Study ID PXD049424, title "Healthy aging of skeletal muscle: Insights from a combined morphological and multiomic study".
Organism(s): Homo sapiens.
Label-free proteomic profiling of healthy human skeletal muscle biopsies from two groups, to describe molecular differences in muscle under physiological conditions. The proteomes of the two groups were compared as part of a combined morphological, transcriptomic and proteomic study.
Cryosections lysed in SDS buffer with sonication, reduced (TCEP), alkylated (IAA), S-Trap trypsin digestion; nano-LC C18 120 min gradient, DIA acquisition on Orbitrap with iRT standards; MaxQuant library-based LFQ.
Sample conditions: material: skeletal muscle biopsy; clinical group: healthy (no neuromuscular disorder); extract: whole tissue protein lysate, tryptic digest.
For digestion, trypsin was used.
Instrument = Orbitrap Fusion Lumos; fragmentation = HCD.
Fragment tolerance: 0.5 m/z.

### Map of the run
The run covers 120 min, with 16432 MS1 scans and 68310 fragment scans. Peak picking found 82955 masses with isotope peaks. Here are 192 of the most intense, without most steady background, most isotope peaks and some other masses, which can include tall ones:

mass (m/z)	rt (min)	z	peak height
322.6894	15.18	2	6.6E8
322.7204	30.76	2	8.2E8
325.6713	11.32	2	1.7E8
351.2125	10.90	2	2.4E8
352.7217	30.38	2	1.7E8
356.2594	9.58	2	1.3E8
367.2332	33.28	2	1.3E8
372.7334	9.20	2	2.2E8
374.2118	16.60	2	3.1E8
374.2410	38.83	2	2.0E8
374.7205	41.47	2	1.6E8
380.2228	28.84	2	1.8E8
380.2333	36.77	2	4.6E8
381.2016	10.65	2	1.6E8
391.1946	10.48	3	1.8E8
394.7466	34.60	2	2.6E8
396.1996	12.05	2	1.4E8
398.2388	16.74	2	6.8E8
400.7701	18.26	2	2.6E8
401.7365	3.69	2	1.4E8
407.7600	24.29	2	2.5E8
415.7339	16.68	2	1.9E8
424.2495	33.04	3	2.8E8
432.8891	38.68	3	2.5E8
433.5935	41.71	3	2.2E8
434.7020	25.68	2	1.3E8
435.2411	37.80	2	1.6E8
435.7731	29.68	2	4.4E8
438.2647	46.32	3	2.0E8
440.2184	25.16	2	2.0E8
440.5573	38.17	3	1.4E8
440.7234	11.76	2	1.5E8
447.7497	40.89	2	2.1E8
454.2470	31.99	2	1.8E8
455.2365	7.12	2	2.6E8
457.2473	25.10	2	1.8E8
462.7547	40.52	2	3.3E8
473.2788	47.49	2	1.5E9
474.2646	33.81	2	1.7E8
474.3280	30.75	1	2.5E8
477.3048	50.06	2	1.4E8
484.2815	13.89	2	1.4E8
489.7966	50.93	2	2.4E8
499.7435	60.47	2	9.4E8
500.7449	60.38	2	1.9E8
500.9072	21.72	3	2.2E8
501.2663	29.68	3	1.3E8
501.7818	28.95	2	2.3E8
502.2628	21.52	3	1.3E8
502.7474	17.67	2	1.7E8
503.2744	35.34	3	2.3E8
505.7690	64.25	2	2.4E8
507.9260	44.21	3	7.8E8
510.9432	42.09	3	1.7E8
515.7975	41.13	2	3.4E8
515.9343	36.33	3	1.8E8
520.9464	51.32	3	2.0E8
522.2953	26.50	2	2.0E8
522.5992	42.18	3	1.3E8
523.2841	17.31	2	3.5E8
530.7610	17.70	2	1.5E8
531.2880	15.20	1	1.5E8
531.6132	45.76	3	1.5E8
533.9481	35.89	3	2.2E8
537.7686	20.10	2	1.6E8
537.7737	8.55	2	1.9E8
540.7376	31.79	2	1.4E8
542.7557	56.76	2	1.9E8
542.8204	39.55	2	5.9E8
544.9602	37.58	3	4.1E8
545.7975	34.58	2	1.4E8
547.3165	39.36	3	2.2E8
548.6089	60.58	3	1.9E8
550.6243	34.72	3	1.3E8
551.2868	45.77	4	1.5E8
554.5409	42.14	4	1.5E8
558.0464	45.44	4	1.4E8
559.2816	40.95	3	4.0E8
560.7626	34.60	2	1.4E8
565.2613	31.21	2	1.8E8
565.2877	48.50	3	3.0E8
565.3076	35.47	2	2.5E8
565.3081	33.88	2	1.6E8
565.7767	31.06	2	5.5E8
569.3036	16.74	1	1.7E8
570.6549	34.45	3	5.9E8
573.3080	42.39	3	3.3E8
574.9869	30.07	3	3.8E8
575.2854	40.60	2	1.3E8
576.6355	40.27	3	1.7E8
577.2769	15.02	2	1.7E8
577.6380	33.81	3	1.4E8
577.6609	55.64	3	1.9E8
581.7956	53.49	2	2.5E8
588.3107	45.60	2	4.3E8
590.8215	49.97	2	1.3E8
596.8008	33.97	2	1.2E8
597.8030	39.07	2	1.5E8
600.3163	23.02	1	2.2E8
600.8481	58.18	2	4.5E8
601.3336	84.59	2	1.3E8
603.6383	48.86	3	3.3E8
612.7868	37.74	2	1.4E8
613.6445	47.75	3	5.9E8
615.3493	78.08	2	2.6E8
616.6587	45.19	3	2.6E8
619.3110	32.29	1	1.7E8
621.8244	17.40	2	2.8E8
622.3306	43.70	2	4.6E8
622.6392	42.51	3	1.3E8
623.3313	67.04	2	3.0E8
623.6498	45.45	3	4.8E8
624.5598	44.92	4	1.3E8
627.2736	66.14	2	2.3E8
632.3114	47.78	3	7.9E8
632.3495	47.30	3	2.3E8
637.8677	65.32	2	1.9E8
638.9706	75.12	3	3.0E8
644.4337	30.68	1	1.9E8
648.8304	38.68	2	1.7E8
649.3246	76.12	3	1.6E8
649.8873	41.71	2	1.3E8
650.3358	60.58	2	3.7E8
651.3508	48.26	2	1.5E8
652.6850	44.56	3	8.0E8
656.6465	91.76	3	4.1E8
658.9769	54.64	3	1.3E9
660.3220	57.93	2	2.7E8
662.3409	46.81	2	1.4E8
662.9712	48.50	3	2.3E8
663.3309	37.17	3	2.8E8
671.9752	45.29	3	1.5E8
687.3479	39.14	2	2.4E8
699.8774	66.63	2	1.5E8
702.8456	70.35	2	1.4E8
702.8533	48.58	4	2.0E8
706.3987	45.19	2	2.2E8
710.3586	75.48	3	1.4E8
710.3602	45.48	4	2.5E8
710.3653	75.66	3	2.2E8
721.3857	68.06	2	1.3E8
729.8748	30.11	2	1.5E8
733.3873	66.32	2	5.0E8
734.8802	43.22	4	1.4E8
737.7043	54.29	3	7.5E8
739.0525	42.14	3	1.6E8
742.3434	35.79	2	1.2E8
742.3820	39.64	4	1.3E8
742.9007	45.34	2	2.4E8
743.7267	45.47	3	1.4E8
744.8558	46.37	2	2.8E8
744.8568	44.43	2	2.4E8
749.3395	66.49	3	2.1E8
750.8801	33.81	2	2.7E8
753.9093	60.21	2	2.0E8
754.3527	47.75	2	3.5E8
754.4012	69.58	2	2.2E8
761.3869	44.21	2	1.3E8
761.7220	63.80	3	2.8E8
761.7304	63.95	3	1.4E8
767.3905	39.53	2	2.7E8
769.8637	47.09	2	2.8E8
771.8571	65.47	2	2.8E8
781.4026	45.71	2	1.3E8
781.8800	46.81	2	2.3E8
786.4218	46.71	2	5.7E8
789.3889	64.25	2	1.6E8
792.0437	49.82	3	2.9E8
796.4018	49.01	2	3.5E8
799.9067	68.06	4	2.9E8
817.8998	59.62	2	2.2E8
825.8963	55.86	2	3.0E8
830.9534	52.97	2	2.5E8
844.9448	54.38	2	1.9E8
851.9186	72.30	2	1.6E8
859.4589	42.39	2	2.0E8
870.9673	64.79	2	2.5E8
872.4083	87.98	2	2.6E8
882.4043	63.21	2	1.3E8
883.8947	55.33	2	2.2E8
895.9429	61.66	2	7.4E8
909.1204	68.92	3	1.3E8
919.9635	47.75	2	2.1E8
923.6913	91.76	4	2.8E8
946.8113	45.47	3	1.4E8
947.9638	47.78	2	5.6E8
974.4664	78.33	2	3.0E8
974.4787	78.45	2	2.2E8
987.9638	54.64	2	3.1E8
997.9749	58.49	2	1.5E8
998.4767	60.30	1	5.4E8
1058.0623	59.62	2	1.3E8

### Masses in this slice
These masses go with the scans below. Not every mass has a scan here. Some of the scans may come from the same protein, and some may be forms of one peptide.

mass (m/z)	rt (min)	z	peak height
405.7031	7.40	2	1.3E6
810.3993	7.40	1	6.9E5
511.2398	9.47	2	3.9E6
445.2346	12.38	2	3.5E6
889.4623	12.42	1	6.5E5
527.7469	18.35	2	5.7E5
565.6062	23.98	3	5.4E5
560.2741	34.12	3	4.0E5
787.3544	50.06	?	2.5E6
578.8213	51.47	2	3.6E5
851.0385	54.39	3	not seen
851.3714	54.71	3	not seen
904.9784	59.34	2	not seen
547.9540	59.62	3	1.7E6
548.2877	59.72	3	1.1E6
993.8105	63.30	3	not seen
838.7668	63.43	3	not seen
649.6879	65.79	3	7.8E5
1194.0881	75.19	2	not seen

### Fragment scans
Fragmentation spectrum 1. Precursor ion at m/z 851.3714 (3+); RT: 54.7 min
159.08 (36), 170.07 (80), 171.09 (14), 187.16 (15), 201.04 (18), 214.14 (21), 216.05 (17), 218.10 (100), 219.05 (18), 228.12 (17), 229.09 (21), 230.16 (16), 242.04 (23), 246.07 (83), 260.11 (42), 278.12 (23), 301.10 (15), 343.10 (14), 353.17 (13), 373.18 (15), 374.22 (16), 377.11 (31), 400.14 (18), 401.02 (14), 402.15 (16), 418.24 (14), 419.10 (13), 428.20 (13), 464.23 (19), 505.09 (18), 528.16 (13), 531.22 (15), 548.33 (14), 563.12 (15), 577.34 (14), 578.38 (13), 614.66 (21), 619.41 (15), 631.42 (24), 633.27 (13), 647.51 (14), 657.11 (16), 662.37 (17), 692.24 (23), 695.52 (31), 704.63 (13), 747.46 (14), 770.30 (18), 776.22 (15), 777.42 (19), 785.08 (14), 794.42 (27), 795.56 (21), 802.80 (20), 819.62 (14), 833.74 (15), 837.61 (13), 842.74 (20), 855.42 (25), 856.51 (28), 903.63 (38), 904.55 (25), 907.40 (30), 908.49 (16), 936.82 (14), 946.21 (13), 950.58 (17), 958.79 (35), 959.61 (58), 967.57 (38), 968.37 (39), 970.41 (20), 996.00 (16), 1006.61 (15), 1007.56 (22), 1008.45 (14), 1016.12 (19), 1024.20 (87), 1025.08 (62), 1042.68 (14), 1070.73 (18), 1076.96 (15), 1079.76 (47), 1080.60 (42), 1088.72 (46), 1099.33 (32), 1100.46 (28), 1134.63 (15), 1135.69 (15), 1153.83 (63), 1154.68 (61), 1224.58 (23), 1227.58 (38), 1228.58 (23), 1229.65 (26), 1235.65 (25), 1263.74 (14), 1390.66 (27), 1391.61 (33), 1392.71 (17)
First choice: NMMQIQSDN(deam)VYKEDYNNWMK, unlikely; alternatively NMMQIQSDNVYKEDYNNWMK isolated at M+1, unlikely; alternatively NMMQIQ(deam)SDNVYKEDYNNWMK, unlikely; alternatively NMMQ(deam)IQSDNVYKEDYNNWMK, unlikely
Protein: Nebulin (NEB, P20929)
Interpreted peaks (best match): 278.12 y2+ +MK; 464.23 y3+ +W; 692.24 y5+ +NN; 855.42 y6+ +Y; 970.41 y7+ +D; 1099.33 y8+ +E; 1227.58 y9+ +K; 1390.66 y10+ +Y; 695.52 y10++; 802.80 y12++ +N(deam)V; 903.63 y14++ +SD; 968.37 y15++ +Q; 1024.20 y16++ +I; 1088.72 y17++ +Q; 1153.83 y18++ +M; 246.07 b2+ +NM; 377.11 b3+ +M; 505.09 b4+ +Q; 260.11 y2-H2O+; 228.12 b2-H2O+; 229.09 b2-NH3+; 218.10 a2+; 159.08 imm W; 1100.46 y8+ isotope; 1228.58 y9+ isotope

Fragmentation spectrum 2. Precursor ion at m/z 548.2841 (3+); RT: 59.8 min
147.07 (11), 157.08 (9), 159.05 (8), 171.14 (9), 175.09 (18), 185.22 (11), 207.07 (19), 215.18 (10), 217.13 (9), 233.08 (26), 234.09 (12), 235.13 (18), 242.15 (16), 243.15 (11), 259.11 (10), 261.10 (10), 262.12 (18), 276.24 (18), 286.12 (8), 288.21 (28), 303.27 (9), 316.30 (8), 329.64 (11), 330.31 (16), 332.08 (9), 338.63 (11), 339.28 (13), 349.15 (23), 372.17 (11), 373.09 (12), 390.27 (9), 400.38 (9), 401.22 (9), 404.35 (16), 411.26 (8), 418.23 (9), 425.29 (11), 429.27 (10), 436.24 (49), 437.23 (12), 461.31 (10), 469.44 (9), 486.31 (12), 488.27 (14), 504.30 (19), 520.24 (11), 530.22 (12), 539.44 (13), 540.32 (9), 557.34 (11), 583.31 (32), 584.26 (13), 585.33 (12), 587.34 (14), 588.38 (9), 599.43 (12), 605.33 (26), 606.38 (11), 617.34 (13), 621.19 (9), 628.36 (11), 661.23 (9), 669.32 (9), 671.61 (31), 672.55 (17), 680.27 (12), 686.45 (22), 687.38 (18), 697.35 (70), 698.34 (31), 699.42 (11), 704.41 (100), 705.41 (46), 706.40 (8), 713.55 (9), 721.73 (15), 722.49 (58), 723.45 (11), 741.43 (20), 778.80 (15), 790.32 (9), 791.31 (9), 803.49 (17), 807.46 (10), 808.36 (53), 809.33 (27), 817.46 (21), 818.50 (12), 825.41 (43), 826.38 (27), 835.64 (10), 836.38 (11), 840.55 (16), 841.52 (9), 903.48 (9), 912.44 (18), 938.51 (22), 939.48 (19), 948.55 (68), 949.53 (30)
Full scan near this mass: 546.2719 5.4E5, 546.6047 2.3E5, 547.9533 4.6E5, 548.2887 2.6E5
First choice: FKLDTVLQNFSSDK isolated at M+1, possible; alternatively FKLDTVLQN(deam)FSSDK, unlikely; alternatively FKLDTVLQ(deam)NFSSDK, unlikely
Protein: Nebulin (NEB, P20929)
Interpreted peaks (best match): 147.07 y1+ +K; 262.12 y2+ +D; 349.15 y3+ +S; 436.24 y4+ +S; 583.31 y5+ +F; 697.35 y6+ +N; 825.41 y7+ +Q; 938.51 y8+ +L; 276.24 b2+ +FK; 504.30 b4+ +LD; 605.33 b5+ +T; 704.41 b6+ +V; 817.46 b7+ +L; 418.23 y4-H2O+; 680.27 y6-NH3+; 486.31 b4-H2O+; 587.34 b5-H2O+; 686.45 b6-H2O+; 437.23 y4+ isotope; 584.26 y5+ isotope; 606.38 b5+ isotope; 698.34 y6+ isotope; 705.41 b6+ isotope; 818.50 b7+ isotope; 826.38 y7+ isotope

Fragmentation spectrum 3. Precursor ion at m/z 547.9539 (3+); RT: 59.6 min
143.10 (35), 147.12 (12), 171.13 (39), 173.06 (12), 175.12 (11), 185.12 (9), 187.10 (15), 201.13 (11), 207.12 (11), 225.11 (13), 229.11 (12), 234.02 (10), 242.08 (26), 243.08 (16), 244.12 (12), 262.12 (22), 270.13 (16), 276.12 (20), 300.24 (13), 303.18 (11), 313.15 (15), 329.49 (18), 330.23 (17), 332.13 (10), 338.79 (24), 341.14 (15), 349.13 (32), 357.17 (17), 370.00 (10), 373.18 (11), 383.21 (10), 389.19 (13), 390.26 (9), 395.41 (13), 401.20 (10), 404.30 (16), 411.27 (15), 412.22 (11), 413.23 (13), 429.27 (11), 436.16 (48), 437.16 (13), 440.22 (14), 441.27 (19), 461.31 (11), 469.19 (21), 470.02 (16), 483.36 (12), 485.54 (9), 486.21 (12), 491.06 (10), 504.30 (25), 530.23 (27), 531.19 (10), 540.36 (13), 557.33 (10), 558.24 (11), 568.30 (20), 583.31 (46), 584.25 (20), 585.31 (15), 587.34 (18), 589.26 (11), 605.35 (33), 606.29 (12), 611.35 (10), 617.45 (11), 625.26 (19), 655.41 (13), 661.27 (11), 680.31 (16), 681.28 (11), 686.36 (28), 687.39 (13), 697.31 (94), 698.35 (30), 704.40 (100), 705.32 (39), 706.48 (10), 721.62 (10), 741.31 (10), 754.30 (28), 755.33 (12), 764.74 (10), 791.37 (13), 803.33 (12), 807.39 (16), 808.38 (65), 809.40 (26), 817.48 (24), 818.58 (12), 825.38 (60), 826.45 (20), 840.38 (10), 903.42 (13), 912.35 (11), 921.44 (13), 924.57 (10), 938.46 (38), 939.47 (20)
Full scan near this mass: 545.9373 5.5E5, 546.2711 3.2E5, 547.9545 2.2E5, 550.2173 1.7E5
First choice: FKLDTVLQNFSSDK, confident
Protein: Nebulin (NEB, P20929)
Interpreted peaks: 147.12 y1+ +K; 262.12 y2+ +D; 349.13 y3+ +S; 436.16 y4+ +S; 583.31 y5+ +F; 697.31 y6+ +N; 825.38 y7+ +Q; 413.23 y7++; 938.46 y8+ +L; 276.12 b2+ +FK; 389.19 b3+ +L; 504.30 b4+ +D; 605.35 b5+ +T; 303.18 b5++; 704.40 b6+ +V; 817.48 b7+ +L; 332.13 y3-NH3+; 680.31 y6-NH3+; 587.34 b5-H2O+; 686.36 b6-H2O+; 437.16 y4+ isotope; 584.25 y5+ isotope; 606.29 b5+ isotope; 698.35 y6+ isotope; 705.32 b6+ isotope; 818.58 b7+ isotope; 826.45 y7+ isotope; 939.47 y8+ isotope

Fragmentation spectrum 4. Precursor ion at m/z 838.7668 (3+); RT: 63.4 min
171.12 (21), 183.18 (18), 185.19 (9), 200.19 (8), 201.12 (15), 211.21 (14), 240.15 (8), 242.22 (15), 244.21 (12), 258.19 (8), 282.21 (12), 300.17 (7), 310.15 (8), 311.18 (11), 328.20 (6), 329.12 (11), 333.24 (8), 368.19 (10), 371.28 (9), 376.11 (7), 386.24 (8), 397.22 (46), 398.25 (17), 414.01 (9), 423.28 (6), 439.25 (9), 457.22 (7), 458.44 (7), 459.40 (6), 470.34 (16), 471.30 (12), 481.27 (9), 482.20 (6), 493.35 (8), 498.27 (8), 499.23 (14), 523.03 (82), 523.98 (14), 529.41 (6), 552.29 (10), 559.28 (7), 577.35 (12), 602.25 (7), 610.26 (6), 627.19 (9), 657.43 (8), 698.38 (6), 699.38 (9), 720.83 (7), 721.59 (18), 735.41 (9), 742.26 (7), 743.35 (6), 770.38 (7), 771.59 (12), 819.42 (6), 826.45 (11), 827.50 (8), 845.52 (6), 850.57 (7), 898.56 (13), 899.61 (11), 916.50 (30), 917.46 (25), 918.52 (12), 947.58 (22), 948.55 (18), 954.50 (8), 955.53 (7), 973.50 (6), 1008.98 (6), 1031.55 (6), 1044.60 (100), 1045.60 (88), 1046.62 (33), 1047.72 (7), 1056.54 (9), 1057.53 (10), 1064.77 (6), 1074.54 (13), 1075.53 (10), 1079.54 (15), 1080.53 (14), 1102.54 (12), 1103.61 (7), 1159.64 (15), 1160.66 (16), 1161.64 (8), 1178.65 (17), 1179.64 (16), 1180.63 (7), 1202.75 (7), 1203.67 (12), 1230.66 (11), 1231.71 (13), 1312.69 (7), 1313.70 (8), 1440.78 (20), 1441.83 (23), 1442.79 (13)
First choice: GLAEQQAQFTPLADPPDIEFAKK, confident
Protein: Nebulin (NEB, P20929)
Interpreted peaks: 493.35 y4+; 735.41 y6+ +IE; 850.57 y7+ +D; 947.58 y8+ +P; 1044.60 y9+ +P; 523.03 y9++; 1159.64 y10+ +D; 1230.66 y11+ +A; 1440.78 y13+ +PL; 720.83 y13++; 771.59 y14++ +T; 171.12 b2+ +GL; 242.22 b3+ +A; 371.28 b4+ +E; 499.23 b5+ +Q; 698.38 b7+ +QA; 826.45 b8+ +Q; 973.50 b9+ +F; 1074.54 b10+ +T; 258.19 y2-NH3+; 328.20 y3-H2O+; 610.26 b6-NH3+; 1056.54 b10-H2O+; 1057.53 b10-NH3+; 577.35 b11-H2O++; 481.27 b5-H2O+ or y13+++; 1075.53 b10+ isotope

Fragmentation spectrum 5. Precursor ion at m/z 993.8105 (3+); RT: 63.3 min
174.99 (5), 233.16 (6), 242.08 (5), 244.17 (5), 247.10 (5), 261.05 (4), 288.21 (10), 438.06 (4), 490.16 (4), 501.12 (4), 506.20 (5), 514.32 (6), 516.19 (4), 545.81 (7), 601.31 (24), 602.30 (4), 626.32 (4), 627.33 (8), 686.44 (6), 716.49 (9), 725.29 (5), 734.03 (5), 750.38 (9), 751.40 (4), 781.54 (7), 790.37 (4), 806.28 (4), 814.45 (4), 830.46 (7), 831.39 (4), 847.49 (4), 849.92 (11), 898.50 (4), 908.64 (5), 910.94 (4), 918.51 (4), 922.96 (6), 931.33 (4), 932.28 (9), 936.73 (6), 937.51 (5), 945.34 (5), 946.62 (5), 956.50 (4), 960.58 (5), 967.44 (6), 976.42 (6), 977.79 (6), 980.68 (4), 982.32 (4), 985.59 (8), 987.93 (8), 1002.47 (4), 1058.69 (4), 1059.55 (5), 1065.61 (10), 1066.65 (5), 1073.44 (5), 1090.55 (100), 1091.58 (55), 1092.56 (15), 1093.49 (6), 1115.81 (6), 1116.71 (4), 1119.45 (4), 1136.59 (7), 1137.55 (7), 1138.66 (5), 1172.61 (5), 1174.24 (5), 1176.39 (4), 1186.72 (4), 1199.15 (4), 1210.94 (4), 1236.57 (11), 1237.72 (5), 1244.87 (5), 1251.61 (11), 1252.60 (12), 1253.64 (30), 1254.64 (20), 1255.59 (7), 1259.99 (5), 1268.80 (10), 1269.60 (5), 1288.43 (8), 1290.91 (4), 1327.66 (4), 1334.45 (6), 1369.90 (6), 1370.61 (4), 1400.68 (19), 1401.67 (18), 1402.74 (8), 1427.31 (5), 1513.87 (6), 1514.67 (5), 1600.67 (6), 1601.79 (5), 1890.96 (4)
First choice: KLYTEDWEADKSLFYPYNDSPELR, confident
Protein: Nebulin (NEB, P20929)
Interpreted peaks: 288.21 y2+ +LR; 514.32 y4+ +PE; 601.31 y5+ +S; 716.49 y6+ +D; 830.46 y7+ +N; 1090.55 y9+ +PY; 545.81 y9++; 1253.64 y10+ +Y; 627.33 y10++; 1400.68 y11+ +F; 1513.87 y12+ +L; 1288.43 y21++; 750.38 b6+; 1065.61 b8+ +WE; 1136.59 b9+ +A; 1251.61 b10+ +D; 626.32 b10++; 734.03 b12++ +KS; 790.37 b13++ +L; 976.42 y8-NH3+; 1236.57 y10-NH3+; 918.51 b7-H2O+; 602.30 y5+ isotope; 751.40 b6+ isotope; 831.39 y7+ isotope; 1066.65 b8+ isotope; 1091.58 y9+ isotope; 1254.64 y10+ isotope; 1401.67 y11+ isotope; 1514.67 y12+ isotope

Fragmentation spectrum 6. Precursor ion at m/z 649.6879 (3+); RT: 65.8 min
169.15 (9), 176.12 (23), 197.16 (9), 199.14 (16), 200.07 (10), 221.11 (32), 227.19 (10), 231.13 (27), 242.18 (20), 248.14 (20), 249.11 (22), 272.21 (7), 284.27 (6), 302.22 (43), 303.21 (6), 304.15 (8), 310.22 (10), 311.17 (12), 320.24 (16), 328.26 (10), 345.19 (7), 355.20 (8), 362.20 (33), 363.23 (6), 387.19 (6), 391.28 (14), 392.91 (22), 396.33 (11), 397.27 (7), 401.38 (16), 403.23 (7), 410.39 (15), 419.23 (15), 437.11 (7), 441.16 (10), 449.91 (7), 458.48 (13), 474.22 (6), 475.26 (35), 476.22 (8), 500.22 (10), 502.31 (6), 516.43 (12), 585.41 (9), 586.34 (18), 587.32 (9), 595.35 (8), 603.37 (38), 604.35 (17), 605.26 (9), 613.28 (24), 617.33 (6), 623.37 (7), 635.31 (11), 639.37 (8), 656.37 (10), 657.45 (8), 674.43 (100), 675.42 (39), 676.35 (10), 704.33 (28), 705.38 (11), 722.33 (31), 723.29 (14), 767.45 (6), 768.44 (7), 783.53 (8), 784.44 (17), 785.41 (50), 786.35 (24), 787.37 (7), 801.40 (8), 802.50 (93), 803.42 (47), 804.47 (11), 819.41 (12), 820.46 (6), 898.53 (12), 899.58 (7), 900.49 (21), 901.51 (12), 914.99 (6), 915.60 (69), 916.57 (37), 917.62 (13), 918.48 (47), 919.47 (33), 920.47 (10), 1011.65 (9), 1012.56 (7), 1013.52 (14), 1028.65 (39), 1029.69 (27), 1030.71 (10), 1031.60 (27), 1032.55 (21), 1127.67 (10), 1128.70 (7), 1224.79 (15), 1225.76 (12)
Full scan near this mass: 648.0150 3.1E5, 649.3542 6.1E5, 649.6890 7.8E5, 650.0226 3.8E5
First choice: FTAVTDSPVLLQ(deam)AQLNTK, possible; alternatively FTAVTDSPVLLQAQ(deam)LNTK, unlikely; alternatively FTAVTDSPVLLQAQLNTK isolated at M+1, unlikely
Protein: Nebulin (NEB, P20929)
Interpreted peaks (best match): 248.14 y2+ +TK; 362.20 y3+ +N; 475.26 y4+ +L; 603.37 y5+ +Q; 674.43 y6+ +A; 803.42 y7+ +Q(deam); 916.57 y8+ +L; 613.28 y11++ +PVL; 249.11 b2+ +FT; 320.24 b3+ +A; 419.23 b4+ +V; 635.31 b6+ +TD; 722.33 b7+ +S; 819.41 b8+ +P; 918.48 b9+ +V; 1031.60 b10+ +L; 516.43 b10++; 345.19 y3-NH3+; 585.41 y5-H2O+; 586.34 y5-NH3+; 656.37 y6-H2O+; 785.41 y7-H2O+; 898.53 y8-H2O+; 1011.65 y9-H2O+; 502.31 b5-H2O+; 617.33 b6-H2O+; 704.33 b7-H2O+; 801.40 b8-H2O+; 1013.52 b10-H2O+; 784.44 b15-H2O++; 221.11 a2+; 391.28 a4+; 231.13 b2-H2O+ or y2-NH3+; 302.22 b3-H2O+ or y5++; 900.49 y17++ or b9-H2O+; 363.23 y3+ isotope; 476.22 y4+ isotope; 604.35 y5+ isotope; 675.42 y6+ isotope; 705.38 b7-H2O+ isotope; 723.29 b7+ isotope; 786.35 y7-H2O+ isotope; 804.47 y7+ isotope; 820.46 b8+ isotope; 917.62 y8+ isotope; 919.47 b9+ isotope; 1032.55 b10+ isotope

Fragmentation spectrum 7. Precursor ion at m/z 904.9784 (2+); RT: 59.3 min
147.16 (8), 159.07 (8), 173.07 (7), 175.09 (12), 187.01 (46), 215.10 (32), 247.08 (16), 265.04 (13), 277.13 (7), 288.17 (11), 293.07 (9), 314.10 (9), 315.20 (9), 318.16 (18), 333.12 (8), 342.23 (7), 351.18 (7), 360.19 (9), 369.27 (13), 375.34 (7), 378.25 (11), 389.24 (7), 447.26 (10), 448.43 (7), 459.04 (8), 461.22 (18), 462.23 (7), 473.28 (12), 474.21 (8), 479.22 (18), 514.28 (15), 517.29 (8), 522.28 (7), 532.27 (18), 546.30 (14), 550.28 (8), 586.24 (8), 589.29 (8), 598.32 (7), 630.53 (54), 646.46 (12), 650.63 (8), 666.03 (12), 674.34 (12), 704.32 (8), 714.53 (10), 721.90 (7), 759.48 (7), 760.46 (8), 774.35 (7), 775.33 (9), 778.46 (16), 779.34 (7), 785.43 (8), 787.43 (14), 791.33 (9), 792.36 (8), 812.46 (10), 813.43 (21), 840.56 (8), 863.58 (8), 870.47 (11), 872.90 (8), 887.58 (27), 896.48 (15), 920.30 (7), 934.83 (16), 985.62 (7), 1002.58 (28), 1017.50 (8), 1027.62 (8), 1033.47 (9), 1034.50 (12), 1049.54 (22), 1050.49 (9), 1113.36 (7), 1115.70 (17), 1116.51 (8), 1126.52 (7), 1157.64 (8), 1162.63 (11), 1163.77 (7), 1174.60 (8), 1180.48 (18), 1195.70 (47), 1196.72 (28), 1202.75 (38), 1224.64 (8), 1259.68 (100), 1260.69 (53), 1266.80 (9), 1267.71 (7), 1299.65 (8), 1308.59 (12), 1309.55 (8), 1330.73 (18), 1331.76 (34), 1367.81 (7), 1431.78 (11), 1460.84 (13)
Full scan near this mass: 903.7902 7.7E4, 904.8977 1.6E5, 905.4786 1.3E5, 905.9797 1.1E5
First choice: TIYTAPLDM(ox)LQVTQAK, confident
Protein: Nebulin (NEB, P20929)
Interpreted peaks: 147.16 y1+ +K; 447.26 y4+ +TQA; 546.30 y5+ +V; 674.34 y6+ +Q; 787.43 y7+ +L; 1049.54 y9+ +DM(ox); 1162.63 y10+ +L; 1259.68 y11+ +P; 630.53 y11++; 1330.73 y12+ +A; 666.03 y12++; 1431.78 y13+ +T; 215.10 b2+ +TI; 378.25 b3+ +Y; 479.22 b4+ +T; 550.28 b5+ +A; 760.46 b7+ +PL; 360.19 b3-H2O+; 461.22 b4-H2O+; 532.27 b5-H2O+; 187.01 a2+; 522.28 a5+; 1050.49 y9+ isotope; 1163.77 y10+ isotope; 1260.69 y11+ isotope

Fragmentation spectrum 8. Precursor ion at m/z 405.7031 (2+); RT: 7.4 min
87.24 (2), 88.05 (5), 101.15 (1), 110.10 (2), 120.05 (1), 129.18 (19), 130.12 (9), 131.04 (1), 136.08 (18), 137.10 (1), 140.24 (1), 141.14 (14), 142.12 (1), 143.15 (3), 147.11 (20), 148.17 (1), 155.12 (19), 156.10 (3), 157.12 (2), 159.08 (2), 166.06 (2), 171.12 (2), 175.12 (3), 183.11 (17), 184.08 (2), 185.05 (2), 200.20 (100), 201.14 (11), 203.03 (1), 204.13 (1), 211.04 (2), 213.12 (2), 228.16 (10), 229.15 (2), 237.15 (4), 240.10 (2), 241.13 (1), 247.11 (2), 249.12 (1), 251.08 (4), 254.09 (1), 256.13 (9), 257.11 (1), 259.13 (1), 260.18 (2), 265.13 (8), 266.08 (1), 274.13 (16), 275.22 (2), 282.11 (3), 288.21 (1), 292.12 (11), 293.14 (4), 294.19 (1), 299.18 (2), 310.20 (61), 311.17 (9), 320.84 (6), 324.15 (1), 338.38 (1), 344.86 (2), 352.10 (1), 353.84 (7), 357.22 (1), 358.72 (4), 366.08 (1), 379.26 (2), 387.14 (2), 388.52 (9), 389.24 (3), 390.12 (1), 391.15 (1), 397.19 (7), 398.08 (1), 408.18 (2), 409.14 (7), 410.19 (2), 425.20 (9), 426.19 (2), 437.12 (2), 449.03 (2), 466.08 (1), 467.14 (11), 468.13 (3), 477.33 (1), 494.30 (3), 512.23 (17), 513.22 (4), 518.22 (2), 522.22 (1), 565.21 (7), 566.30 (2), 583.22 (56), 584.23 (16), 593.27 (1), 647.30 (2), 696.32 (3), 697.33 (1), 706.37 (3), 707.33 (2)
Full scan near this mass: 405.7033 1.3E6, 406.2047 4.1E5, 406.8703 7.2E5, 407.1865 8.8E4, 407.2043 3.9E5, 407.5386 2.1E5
First choice: NIASDYK, confident
Protein: Nebulin (NEB, P20929)
Interpreted peaks: 147.11 y1+ +K; 310.20 y2+ +Y; 425.20 y3+ +D; 512.23 y4+ +S; 583.22 y5+ +A; 696.32 y6+ +I; 228.16 b2+ +NI; 299.18 b3+ +A; 129.18 y1-H2O+; 494.30 y4-H2O+; 565.21 y5-H2O+; 282.11 b3-NH3+; 200.20 a2+; 292.12 y2-H2O+ or y5++; 136.08 imm Y; 426.19 y3+ isotope; 513.22 y4+ isotope; 566.30 y5-H2O+ isotope; 584.23 y5+ isotope; 697.33 y6+ isotope

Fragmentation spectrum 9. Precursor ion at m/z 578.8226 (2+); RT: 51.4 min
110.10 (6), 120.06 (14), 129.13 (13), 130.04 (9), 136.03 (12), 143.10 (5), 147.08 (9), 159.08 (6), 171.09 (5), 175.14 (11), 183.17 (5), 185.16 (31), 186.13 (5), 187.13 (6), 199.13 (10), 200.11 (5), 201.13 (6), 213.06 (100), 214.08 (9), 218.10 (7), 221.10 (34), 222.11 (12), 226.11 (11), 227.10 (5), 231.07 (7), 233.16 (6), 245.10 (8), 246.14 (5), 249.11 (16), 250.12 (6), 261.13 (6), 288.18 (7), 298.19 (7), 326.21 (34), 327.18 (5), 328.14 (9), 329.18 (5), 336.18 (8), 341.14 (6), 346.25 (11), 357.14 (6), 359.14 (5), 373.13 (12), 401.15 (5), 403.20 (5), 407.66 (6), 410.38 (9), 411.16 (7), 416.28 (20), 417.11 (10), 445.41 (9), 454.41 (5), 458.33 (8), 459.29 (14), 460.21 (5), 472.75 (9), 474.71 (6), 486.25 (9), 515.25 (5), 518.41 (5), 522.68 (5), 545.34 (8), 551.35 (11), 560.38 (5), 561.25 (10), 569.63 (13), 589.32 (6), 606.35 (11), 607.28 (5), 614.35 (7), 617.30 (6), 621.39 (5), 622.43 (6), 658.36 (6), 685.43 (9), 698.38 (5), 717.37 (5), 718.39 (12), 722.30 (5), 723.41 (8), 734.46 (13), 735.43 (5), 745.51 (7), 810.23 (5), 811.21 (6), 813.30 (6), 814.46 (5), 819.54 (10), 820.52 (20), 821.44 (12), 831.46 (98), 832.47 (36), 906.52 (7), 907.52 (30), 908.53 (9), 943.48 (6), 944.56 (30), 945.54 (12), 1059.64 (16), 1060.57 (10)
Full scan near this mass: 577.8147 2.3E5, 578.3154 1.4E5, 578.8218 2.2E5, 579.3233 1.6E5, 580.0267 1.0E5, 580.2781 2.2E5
First choice: PDLPQFLQAK, possible; alternatively PDLPQFIQAK, possible
Protein: Nebulin (NEB, P20929)
Interpreted peaks (best match): 147.08 y1+ +K; 218.10 y2+ +A; 346.25 y3+ +Q; 459.29 y4+ +L; 606.35 y5+ +F; 734.46 y6+ +Q; 831.46 y7+ +P; 416.28 y7++; 944.56 y8+ +L; 472.75 y8++; 1059.64 y9+ +D; 213.06 b2+ +PD; 326.21 b3+ +L; 551.35 b5+ +PQ; 698.38 b6+ +F; 129.13 y1-H2O+; 201.13 y2-NH3+; 328.14 y3-H2O+; 589.32 y5-NH3+; 717.37 y6-NH3+; 185.16 a2+; 298.19 a3+; 120.06 imm F; 460.21 y4+ isotope; 607.28 y5+ isotope; 735.43 y6+ isotope; 832.47 y7+ isotope; 945.54 y8+ isotope; 1060.57 y9+ isotope

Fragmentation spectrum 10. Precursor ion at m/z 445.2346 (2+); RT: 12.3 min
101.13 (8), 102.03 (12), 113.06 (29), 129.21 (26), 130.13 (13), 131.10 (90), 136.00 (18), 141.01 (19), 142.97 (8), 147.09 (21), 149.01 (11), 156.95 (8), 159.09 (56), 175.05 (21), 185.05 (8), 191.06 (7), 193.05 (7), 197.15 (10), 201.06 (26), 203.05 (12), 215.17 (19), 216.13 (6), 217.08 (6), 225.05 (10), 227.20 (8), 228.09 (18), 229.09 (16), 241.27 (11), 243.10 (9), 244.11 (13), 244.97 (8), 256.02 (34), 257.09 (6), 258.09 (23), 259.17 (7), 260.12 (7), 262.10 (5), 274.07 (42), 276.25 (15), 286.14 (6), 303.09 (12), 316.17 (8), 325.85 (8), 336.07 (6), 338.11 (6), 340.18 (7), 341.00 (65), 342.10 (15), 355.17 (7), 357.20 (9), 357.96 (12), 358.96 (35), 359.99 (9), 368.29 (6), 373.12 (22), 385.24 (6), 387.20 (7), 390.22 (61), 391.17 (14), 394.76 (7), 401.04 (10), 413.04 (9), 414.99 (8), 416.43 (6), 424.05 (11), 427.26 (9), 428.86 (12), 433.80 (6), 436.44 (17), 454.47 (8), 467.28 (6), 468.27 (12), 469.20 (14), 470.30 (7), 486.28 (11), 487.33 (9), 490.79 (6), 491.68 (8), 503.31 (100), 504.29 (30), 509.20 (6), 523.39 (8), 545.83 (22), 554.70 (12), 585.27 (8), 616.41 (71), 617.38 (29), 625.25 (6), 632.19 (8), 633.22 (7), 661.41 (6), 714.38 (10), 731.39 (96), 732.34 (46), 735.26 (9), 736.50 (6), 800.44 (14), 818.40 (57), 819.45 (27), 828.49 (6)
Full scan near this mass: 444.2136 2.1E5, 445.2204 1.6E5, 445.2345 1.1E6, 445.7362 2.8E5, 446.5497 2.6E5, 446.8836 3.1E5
First choice: ASDILNEK, confident
Protein: Nebulin (NEB, P20929)
Interpreted peaks: 147.09 y1+ +K; 276.25 y2+ +E; 390.22 y3+ +N; 503.31 y4+ +L; 616.41 y5+ +I; 731.39 y6+ +D; 818.40 y7+ +S; 159.09 b2+ +AS; 274.07 b3+ +D; 387.20 b4+ +I; 486.28 y4-NH3+; 714.38 y6-NH3+; 800.44 y7-H2O+; 141.01 b2-H2O+; 256.02 b3-H2O+; 131.10 a2+; 436.44 parent-H2O++; 391.17 y3+ isotope; 504.29 y4+ isotope; 617.38 y5+ isotope; 732.34 y6+ isotope; 819.45 y7+ isotope

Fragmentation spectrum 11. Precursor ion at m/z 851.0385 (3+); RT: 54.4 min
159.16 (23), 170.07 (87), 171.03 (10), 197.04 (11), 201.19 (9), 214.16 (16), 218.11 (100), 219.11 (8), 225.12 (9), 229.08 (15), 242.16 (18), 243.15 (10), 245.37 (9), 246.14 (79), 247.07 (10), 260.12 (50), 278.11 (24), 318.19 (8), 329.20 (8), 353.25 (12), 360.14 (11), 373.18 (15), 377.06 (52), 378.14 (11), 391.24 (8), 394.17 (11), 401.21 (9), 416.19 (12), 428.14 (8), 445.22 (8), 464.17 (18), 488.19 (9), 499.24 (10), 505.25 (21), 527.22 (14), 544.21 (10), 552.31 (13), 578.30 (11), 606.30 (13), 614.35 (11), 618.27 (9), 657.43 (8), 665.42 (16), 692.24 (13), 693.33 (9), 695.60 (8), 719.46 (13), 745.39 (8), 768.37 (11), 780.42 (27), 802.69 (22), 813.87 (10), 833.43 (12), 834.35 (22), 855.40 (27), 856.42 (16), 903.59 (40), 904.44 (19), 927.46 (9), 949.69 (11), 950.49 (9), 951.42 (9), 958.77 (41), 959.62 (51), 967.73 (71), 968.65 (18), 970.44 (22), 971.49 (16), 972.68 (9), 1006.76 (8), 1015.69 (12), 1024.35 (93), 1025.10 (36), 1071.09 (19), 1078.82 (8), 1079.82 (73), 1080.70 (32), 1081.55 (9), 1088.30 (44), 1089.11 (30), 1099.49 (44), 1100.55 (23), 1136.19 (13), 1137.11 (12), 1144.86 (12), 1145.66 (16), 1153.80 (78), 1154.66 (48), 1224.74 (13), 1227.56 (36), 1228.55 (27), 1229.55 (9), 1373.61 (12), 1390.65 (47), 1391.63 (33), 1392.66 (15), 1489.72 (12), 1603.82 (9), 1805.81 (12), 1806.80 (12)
First choice: NMMQIQSDNVYKEDYNNWMK, confident
Protein: Nebulin (NEB, P20929)
Interpreted peaks: 278.11 y2+ +MK; 464.17 y3+ +W; 578.30 y4+ +N; 692.24 y5+ +N; 855.40 y6+ +Y; 428.14 y6++; 970.44 y7+ +D; 1099.49 y8+ +E; 1227.56 y9+ +K; 614.35 y9++; 1390.65 y10+ +Y; 1489.72 y11+ +V; 745.39 y11++; 1603.82 y12+ +N; 802.69 y12++; 1805.81 y14+ +SD; 903.59 y14++; 967.73 y15++ +Q; 1024.35 y16++ +I; 1088.30 y17++ +Q; 1153.80 y18++ +M; 246.14 b2+ +NM; 377.06 b3+ +M; 505.25 b4+ +Q; 618.27 b5+ +I; 833.43 b7+ +QS; 260.12 y2-H2O+; 1373.61 y10-NH3+; 229.08 b2-NH3+; 360.14 b3-NH3+; 488.19 b4-NH3+; 218.11 a2+; 159.16 imm W; 378.14 b3+ isotope; 856.42 y6+ isotope; 971.49 y7+ isotope; 1100.55 y8+ isotope; 1228.55 y9+ isotope; 1391.63 y10+ isotope; 1806.80 y14+ isotope

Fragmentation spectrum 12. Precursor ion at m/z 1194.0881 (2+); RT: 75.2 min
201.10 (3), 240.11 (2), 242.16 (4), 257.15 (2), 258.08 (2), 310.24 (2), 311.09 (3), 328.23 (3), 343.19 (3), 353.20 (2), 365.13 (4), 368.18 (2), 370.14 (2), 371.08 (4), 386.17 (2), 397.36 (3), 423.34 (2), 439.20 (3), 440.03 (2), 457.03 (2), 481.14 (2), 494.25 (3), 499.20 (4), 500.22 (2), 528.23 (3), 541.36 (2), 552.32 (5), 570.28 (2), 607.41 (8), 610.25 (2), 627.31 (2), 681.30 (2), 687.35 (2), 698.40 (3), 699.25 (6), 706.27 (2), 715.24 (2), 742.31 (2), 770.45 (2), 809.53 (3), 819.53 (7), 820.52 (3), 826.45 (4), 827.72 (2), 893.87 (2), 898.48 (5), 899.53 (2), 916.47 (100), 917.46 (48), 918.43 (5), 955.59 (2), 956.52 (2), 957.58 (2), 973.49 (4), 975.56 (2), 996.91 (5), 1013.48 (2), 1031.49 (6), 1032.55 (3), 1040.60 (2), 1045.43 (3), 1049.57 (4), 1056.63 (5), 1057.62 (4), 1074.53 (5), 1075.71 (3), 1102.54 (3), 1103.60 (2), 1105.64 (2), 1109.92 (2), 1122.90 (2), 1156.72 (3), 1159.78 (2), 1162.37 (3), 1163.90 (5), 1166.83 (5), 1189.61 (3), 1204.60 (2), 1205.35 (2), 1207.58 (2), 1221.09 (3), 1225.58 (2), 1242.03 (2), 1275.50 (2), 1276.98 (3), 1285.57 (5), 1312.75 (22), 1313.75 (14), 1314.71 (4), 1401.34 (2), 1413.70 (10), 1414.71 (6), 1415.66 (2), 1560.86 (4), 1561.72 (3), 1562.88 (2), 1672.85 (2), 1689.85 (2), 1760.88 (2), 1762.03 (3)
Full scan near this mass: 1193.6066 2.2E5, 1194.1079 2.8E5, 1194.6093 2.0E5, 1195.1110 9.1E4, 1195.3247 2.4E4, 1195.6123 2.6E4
First choice: unknown

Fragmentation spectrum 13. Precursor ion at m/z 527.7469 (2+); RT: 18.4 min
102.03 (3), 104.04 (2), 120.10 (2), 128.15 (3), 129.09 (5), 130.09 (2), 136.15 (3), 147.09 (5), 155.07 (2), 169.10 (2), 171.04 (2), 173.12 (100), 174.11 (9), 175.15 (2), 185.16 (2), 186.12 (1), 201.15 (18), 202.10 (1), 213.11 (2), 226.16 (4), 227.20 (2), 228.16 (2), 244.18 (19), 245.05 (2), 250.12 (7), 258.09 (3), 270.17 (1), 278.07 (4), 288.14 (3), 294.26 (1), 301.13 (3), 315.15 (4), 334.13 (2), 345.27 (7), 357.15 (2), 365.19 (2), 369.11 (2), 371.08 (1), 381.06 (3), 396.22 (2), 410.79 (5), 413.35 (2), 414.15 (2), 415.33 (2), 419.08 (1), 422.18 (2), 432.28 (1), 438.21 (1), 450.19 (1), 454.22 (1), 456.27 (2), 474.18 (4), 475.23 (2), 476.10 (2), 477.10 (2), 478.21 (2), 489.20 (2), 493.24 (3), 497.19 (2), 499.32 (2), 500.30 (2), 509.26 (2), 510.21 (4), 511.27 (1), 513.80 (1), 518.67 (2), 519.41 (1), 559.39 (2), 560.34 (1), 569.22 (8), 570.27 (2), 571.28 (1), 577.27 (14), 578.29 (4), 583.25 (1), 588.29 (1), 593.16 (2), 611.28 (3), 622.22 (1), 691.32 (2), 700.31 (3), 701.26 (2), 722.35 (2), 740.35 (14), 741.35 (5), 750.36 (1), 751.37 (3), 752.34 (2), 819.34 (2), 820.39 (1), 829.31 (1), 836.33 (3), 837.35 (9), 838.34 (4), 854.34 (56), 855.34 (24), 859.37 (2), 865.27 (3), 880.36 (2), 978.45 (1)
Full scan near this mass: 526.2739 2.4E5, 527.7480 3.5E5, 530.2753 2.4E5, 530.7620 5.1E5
First choice: SINYCETPK, probable
Protein: Nebulin (NEB, P20929)
Interpreted peaks: 147.09 y1+ +K; 244.18 y2+ +P; 345.27 y3+ +T; 474.18 y4+ +E; 577.27 y5+ +C; 740.35 y6+ +Y; 854.34 y7+ +N; 201.15 b2+ +SI; 315.15 b3+ +N; 129.09 y1-H2O+; 226.16 y2-H2O+; 836.33 y7-H2O+; 837.35 y7-NH3+; 173.12 a2+; 880.36 a8+; 136.15 imm Y; 578.29 y5+ isotope; 741.35 y6+ isotope; 838.34 y7-NH3+ isotope; 855.34 y7+ isotope

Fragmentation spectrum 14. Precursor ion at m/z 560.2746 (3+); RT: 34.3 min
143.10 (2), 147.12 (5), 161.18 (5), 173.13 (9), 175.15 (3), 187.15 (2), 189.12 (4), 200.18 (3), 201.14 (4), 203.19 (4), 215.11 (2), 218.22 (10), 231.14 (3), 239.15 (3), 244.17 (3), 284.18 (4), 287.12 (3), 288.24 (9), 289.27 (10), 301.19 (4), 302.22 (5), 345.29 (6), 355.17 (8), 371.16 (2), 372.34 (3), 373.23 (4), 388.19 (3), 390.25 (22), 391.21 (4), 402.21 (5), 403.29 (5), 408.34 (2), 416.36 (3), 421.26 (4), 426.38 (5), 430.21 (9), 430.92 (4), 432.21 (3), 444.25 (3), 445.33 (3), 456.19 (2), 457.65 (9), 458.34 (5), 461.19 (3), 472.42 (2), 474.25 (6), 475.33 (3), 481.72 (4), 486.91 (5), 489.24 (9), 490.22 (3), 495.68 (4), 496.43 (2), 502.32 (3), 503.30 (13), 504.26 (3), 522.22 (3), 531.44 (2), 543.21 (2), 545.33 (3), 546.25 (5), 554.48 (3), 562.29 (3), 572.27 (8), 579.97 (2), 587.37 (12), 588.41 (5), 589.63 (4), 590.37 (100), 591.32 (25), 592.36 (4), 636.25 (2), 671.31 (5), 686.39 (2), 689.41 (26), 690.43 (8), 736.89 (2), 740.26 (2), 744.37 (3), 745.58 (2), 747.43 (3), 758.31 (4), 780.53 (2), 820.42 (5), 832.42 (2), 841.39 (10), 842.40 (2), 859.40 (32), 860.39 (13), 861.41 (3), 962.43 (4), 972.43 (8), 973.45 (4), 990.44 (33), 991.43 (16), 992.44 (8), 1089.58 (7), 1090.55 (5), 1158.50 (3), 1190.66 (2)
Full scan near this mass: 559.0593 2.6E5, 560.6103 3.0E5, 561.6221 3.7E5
First choice: TSYHTPGDMVSITAAK, confident
Protein: Nebulin (NEB, P20929)
Interpreted peaks: 147.12 y1+ +K; 218.22 y2+ +A; 289.27 y3+ +A; 390.25 y4+ +T; 503.30 y5+ +I; 590.37 y6+ +S; 689.41 y7+ +V; 820.42 y8+ +M; 1190.66 y12+; 189.12 b2+ +TS; 489.24 b4+ +YH; 744.37 b7+ +TPG; 859.40 b8+ +D; 430.21 b8++; 990.44 b9+ +M; 495.68 b9++; 200.18 y2-H2O+; 201.14 y2-NH3+; 841.39 b8-H2O+; 972.43 b9-H2O+; 391.21 y4+ isotope; 490.22 b4+ isotope; 504.26 y5+ isotope; 591.32 y6+ isotope; 690.43 y7+ isotope; 842.40 b8-H2O+ isotope; 860.39 b8+ isotope; 973.45 b9-H2O+ isotope; 991.43 b9+ isotope

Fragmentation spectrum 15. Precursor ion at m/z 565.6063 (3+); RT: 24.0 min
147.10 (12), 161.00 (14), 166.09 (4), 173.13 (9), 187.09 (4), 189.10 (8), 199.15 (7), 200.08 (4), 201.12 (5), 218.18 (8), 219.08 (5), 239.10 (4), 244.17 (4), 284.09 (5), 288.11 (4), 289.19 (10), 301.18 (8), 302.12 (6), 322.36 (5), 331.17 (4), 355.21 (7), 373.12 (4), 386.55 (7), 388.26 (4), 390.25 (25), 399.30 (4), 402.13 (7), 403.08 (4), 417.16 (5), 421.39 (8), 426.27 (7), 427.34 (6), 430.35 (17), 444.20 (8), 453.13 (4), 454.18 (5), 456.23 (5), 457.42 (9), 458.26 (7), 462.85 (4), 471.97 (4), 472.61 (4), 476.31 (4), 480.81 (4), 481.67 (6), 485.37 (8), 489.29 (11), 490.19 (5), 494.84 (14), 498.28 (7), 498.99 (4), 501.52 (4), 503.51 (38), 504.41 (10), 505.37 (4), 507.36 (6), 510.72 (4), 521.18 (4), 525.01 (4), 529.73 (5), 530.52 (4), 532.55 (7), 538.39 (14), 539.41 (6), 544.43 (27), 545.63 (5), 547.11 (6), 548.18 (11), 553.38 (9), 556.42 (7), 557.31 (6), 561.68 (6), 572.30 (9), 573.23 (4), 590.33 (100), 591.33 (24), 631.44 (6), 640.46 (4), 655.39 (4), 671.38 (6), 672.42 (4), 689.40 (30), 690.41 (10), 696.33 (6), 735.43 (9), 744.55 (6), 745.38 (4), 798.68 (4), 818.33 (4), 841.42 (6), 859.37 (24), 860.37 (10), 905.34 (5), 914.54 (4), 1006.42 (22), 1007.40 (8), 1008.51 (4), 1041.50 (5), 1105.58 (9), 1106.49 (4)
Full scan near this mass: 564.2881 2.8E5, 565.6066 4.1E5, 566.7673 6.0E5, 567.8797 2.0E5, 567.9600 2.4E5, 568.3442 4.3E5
Relative to scan 14, this peptide measures about 16.00 Da heavier. The peaks in common include that scan's b8+, b8++, y1+, y2+, y3+, y4+, y6+ and y7+. Moved by the same mass: that scan's b9+ to 1006.42.
First choice: TSYHTPGDM(ox)VSITAAK, confident
Protein: Nebulin (NEB, P20929)
Interpreted peaks: 147.10 y1+ +K; 218.18 y2+ +A; 289.19 y3+ +A; 390.25 y4+ +T; 590.33 y6+ +SI; 689.40 y7+ +V; 476.31 y9++ +DM(ox); 189.10 b2+ +TS; 489.29 b4+ +YH; 859.37 b8+; 430.35 b8++; 1006.42 b9+ +M(ox); 201.12 y2-NH3+; 485.37 y5-H2O+; 671.38 y7-H2O+; 572.30 b5-H2O+; 421.39 b8-H2O++; 494.84 b9-H2O++; 503.51 y5+ or b9++; 544.43 b10-H2O++ or y11-H2O++; 553.38 b10++ or y11++; 1105.58 y11+ or b10+; 490.19 b4+ isotope; 573.23 b5-H2O+ isotope; 591.33 y6+ isotope; 690.41 y7+ isotope; 860.37 b8+ isotope; 1007.40 b9+ isotope

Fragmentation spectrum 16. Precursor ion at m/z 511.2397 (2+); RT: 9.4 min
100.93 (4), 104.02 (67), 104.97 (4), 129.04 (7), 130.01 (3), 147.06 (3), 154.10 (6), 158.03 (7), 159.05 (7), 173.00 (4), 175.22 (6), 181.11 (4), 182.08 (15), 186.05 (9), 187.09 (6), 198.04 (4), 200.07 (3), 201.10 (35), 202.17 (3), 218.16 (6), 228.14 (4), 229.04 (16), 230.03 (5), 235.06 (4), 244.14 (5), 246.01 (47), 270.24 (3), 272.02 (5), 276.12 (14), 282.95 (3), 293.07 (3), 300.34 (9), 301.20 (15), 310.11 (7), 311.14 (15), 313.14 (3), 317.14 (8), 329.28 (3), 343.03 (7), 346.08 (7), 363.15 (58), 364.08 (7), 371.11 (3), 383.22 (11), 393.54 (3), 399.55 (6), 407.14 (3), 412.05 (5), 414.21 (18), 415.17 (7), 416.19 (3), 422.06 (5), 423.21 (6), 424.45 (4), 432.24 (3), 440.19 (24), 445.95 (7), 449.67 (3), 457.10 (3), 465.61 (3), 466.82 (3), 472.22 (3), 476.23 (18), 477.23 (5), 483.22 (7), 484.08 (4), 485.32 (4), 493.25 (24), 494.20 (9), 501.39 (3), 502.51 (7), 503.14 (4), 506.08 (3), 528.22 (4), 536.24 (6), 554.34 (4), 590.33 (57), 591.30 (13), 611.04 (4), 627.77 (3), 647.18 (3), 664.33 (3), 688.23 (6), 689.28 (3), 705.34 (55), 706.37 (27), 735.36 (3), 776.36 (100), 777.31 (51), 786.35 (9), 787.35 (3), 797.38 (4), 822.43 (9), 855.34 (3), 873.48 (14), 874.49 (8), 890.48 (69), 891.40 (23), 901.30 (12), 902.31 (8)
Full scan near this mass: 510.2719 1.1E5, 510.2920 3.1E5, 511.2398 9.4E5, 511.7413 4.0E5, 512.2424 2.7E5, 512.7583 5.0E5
First choice: MNADNISTR, confident
Protein: Nebulin (NEB, P20929)
Interpreted peaks: 175.22 y1+ +R; 276.12 y2+ +T; 363.15 y3+ +S; 476.23 y4+ +I; 590.33 y5+ +N; 705.34 y6+ +D; 776.36 y7+ +A; 890.48 y8+ +N; 246.01 b2+ +MN; 317.14 b3+ +A; 158.03 y1-NH3+; 228.14 b2-H2O+; 229.04 b2-NH3+; 414.21 b4-H2O+; 528.22 b5-H2O+; 218.16 a2+; 364.08 y3+ isotope; 477.23 y4+ isotope; 591.30 y5+ isotope; 706.37 y6+ isotope; 777.31 y7+ isotope; 891.40 y8+ isotope

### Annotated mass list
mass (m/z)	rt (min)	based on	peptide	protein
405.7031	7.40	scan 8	NIASDYK	NEB
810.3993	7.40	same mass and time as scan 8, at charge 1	NIASDYK	NEB
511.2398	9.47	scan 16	MNADNISTR	NEB
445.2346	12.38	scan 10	ASDILNEK	NEB
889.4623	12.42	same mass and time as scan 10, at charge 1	ASDILNEK	NEB
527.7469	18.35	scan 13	SINYCETPK	NEB
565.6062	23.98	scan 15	TSYHTPGDM(ox)VSITAAK	NEB
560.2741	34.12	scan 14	TSYHTPGDMVSITAAK	NEB
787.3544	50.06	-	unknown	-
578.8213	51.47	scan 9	PDLPQFLQAK (I or L uncertain)	NEB
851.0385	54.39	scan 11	NMMQIQSDNVYKEDYNNWMK	NEB
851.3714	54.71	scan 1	NMMQIQSDN(deam)VYKEDYNNWMK (modification uncertain)	NEB
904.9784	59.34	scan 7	TIYTAPLDM(ox)LQVTQAK	NEB
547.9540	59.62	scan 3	FKLDTVLQNFSSDK	NEB
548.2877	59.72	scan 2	FKLDTVLQNFSSDK isolated at M+1 (modification uncertain)	NEB
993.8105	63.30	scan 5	KLYTEDWEADKSLFYPYNDSPELR	NEB
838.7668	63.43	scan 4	GLAEQQAQFTPLADPPDIEFAKK	NEB
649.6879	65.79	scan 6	FTAVTDSPVLLQ(deam)AQLNTK (modification uncertain)	NEB
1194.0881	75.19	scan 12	unknown	-

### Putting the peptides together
- Scans 1, 2, 3, 4, 5, 6, 7, 8, 9, 10, 11, 13, 14, 15 and 16: 12 peptides of Nebulin (NEB, P20929). These scans cover residues 205-228, 245-267, 302-310, 398-420, 749-766, 891-906, 975-982, 1032-1041, 1182-1201, 1325-1331 and 1379-1394 of its 8525 residues.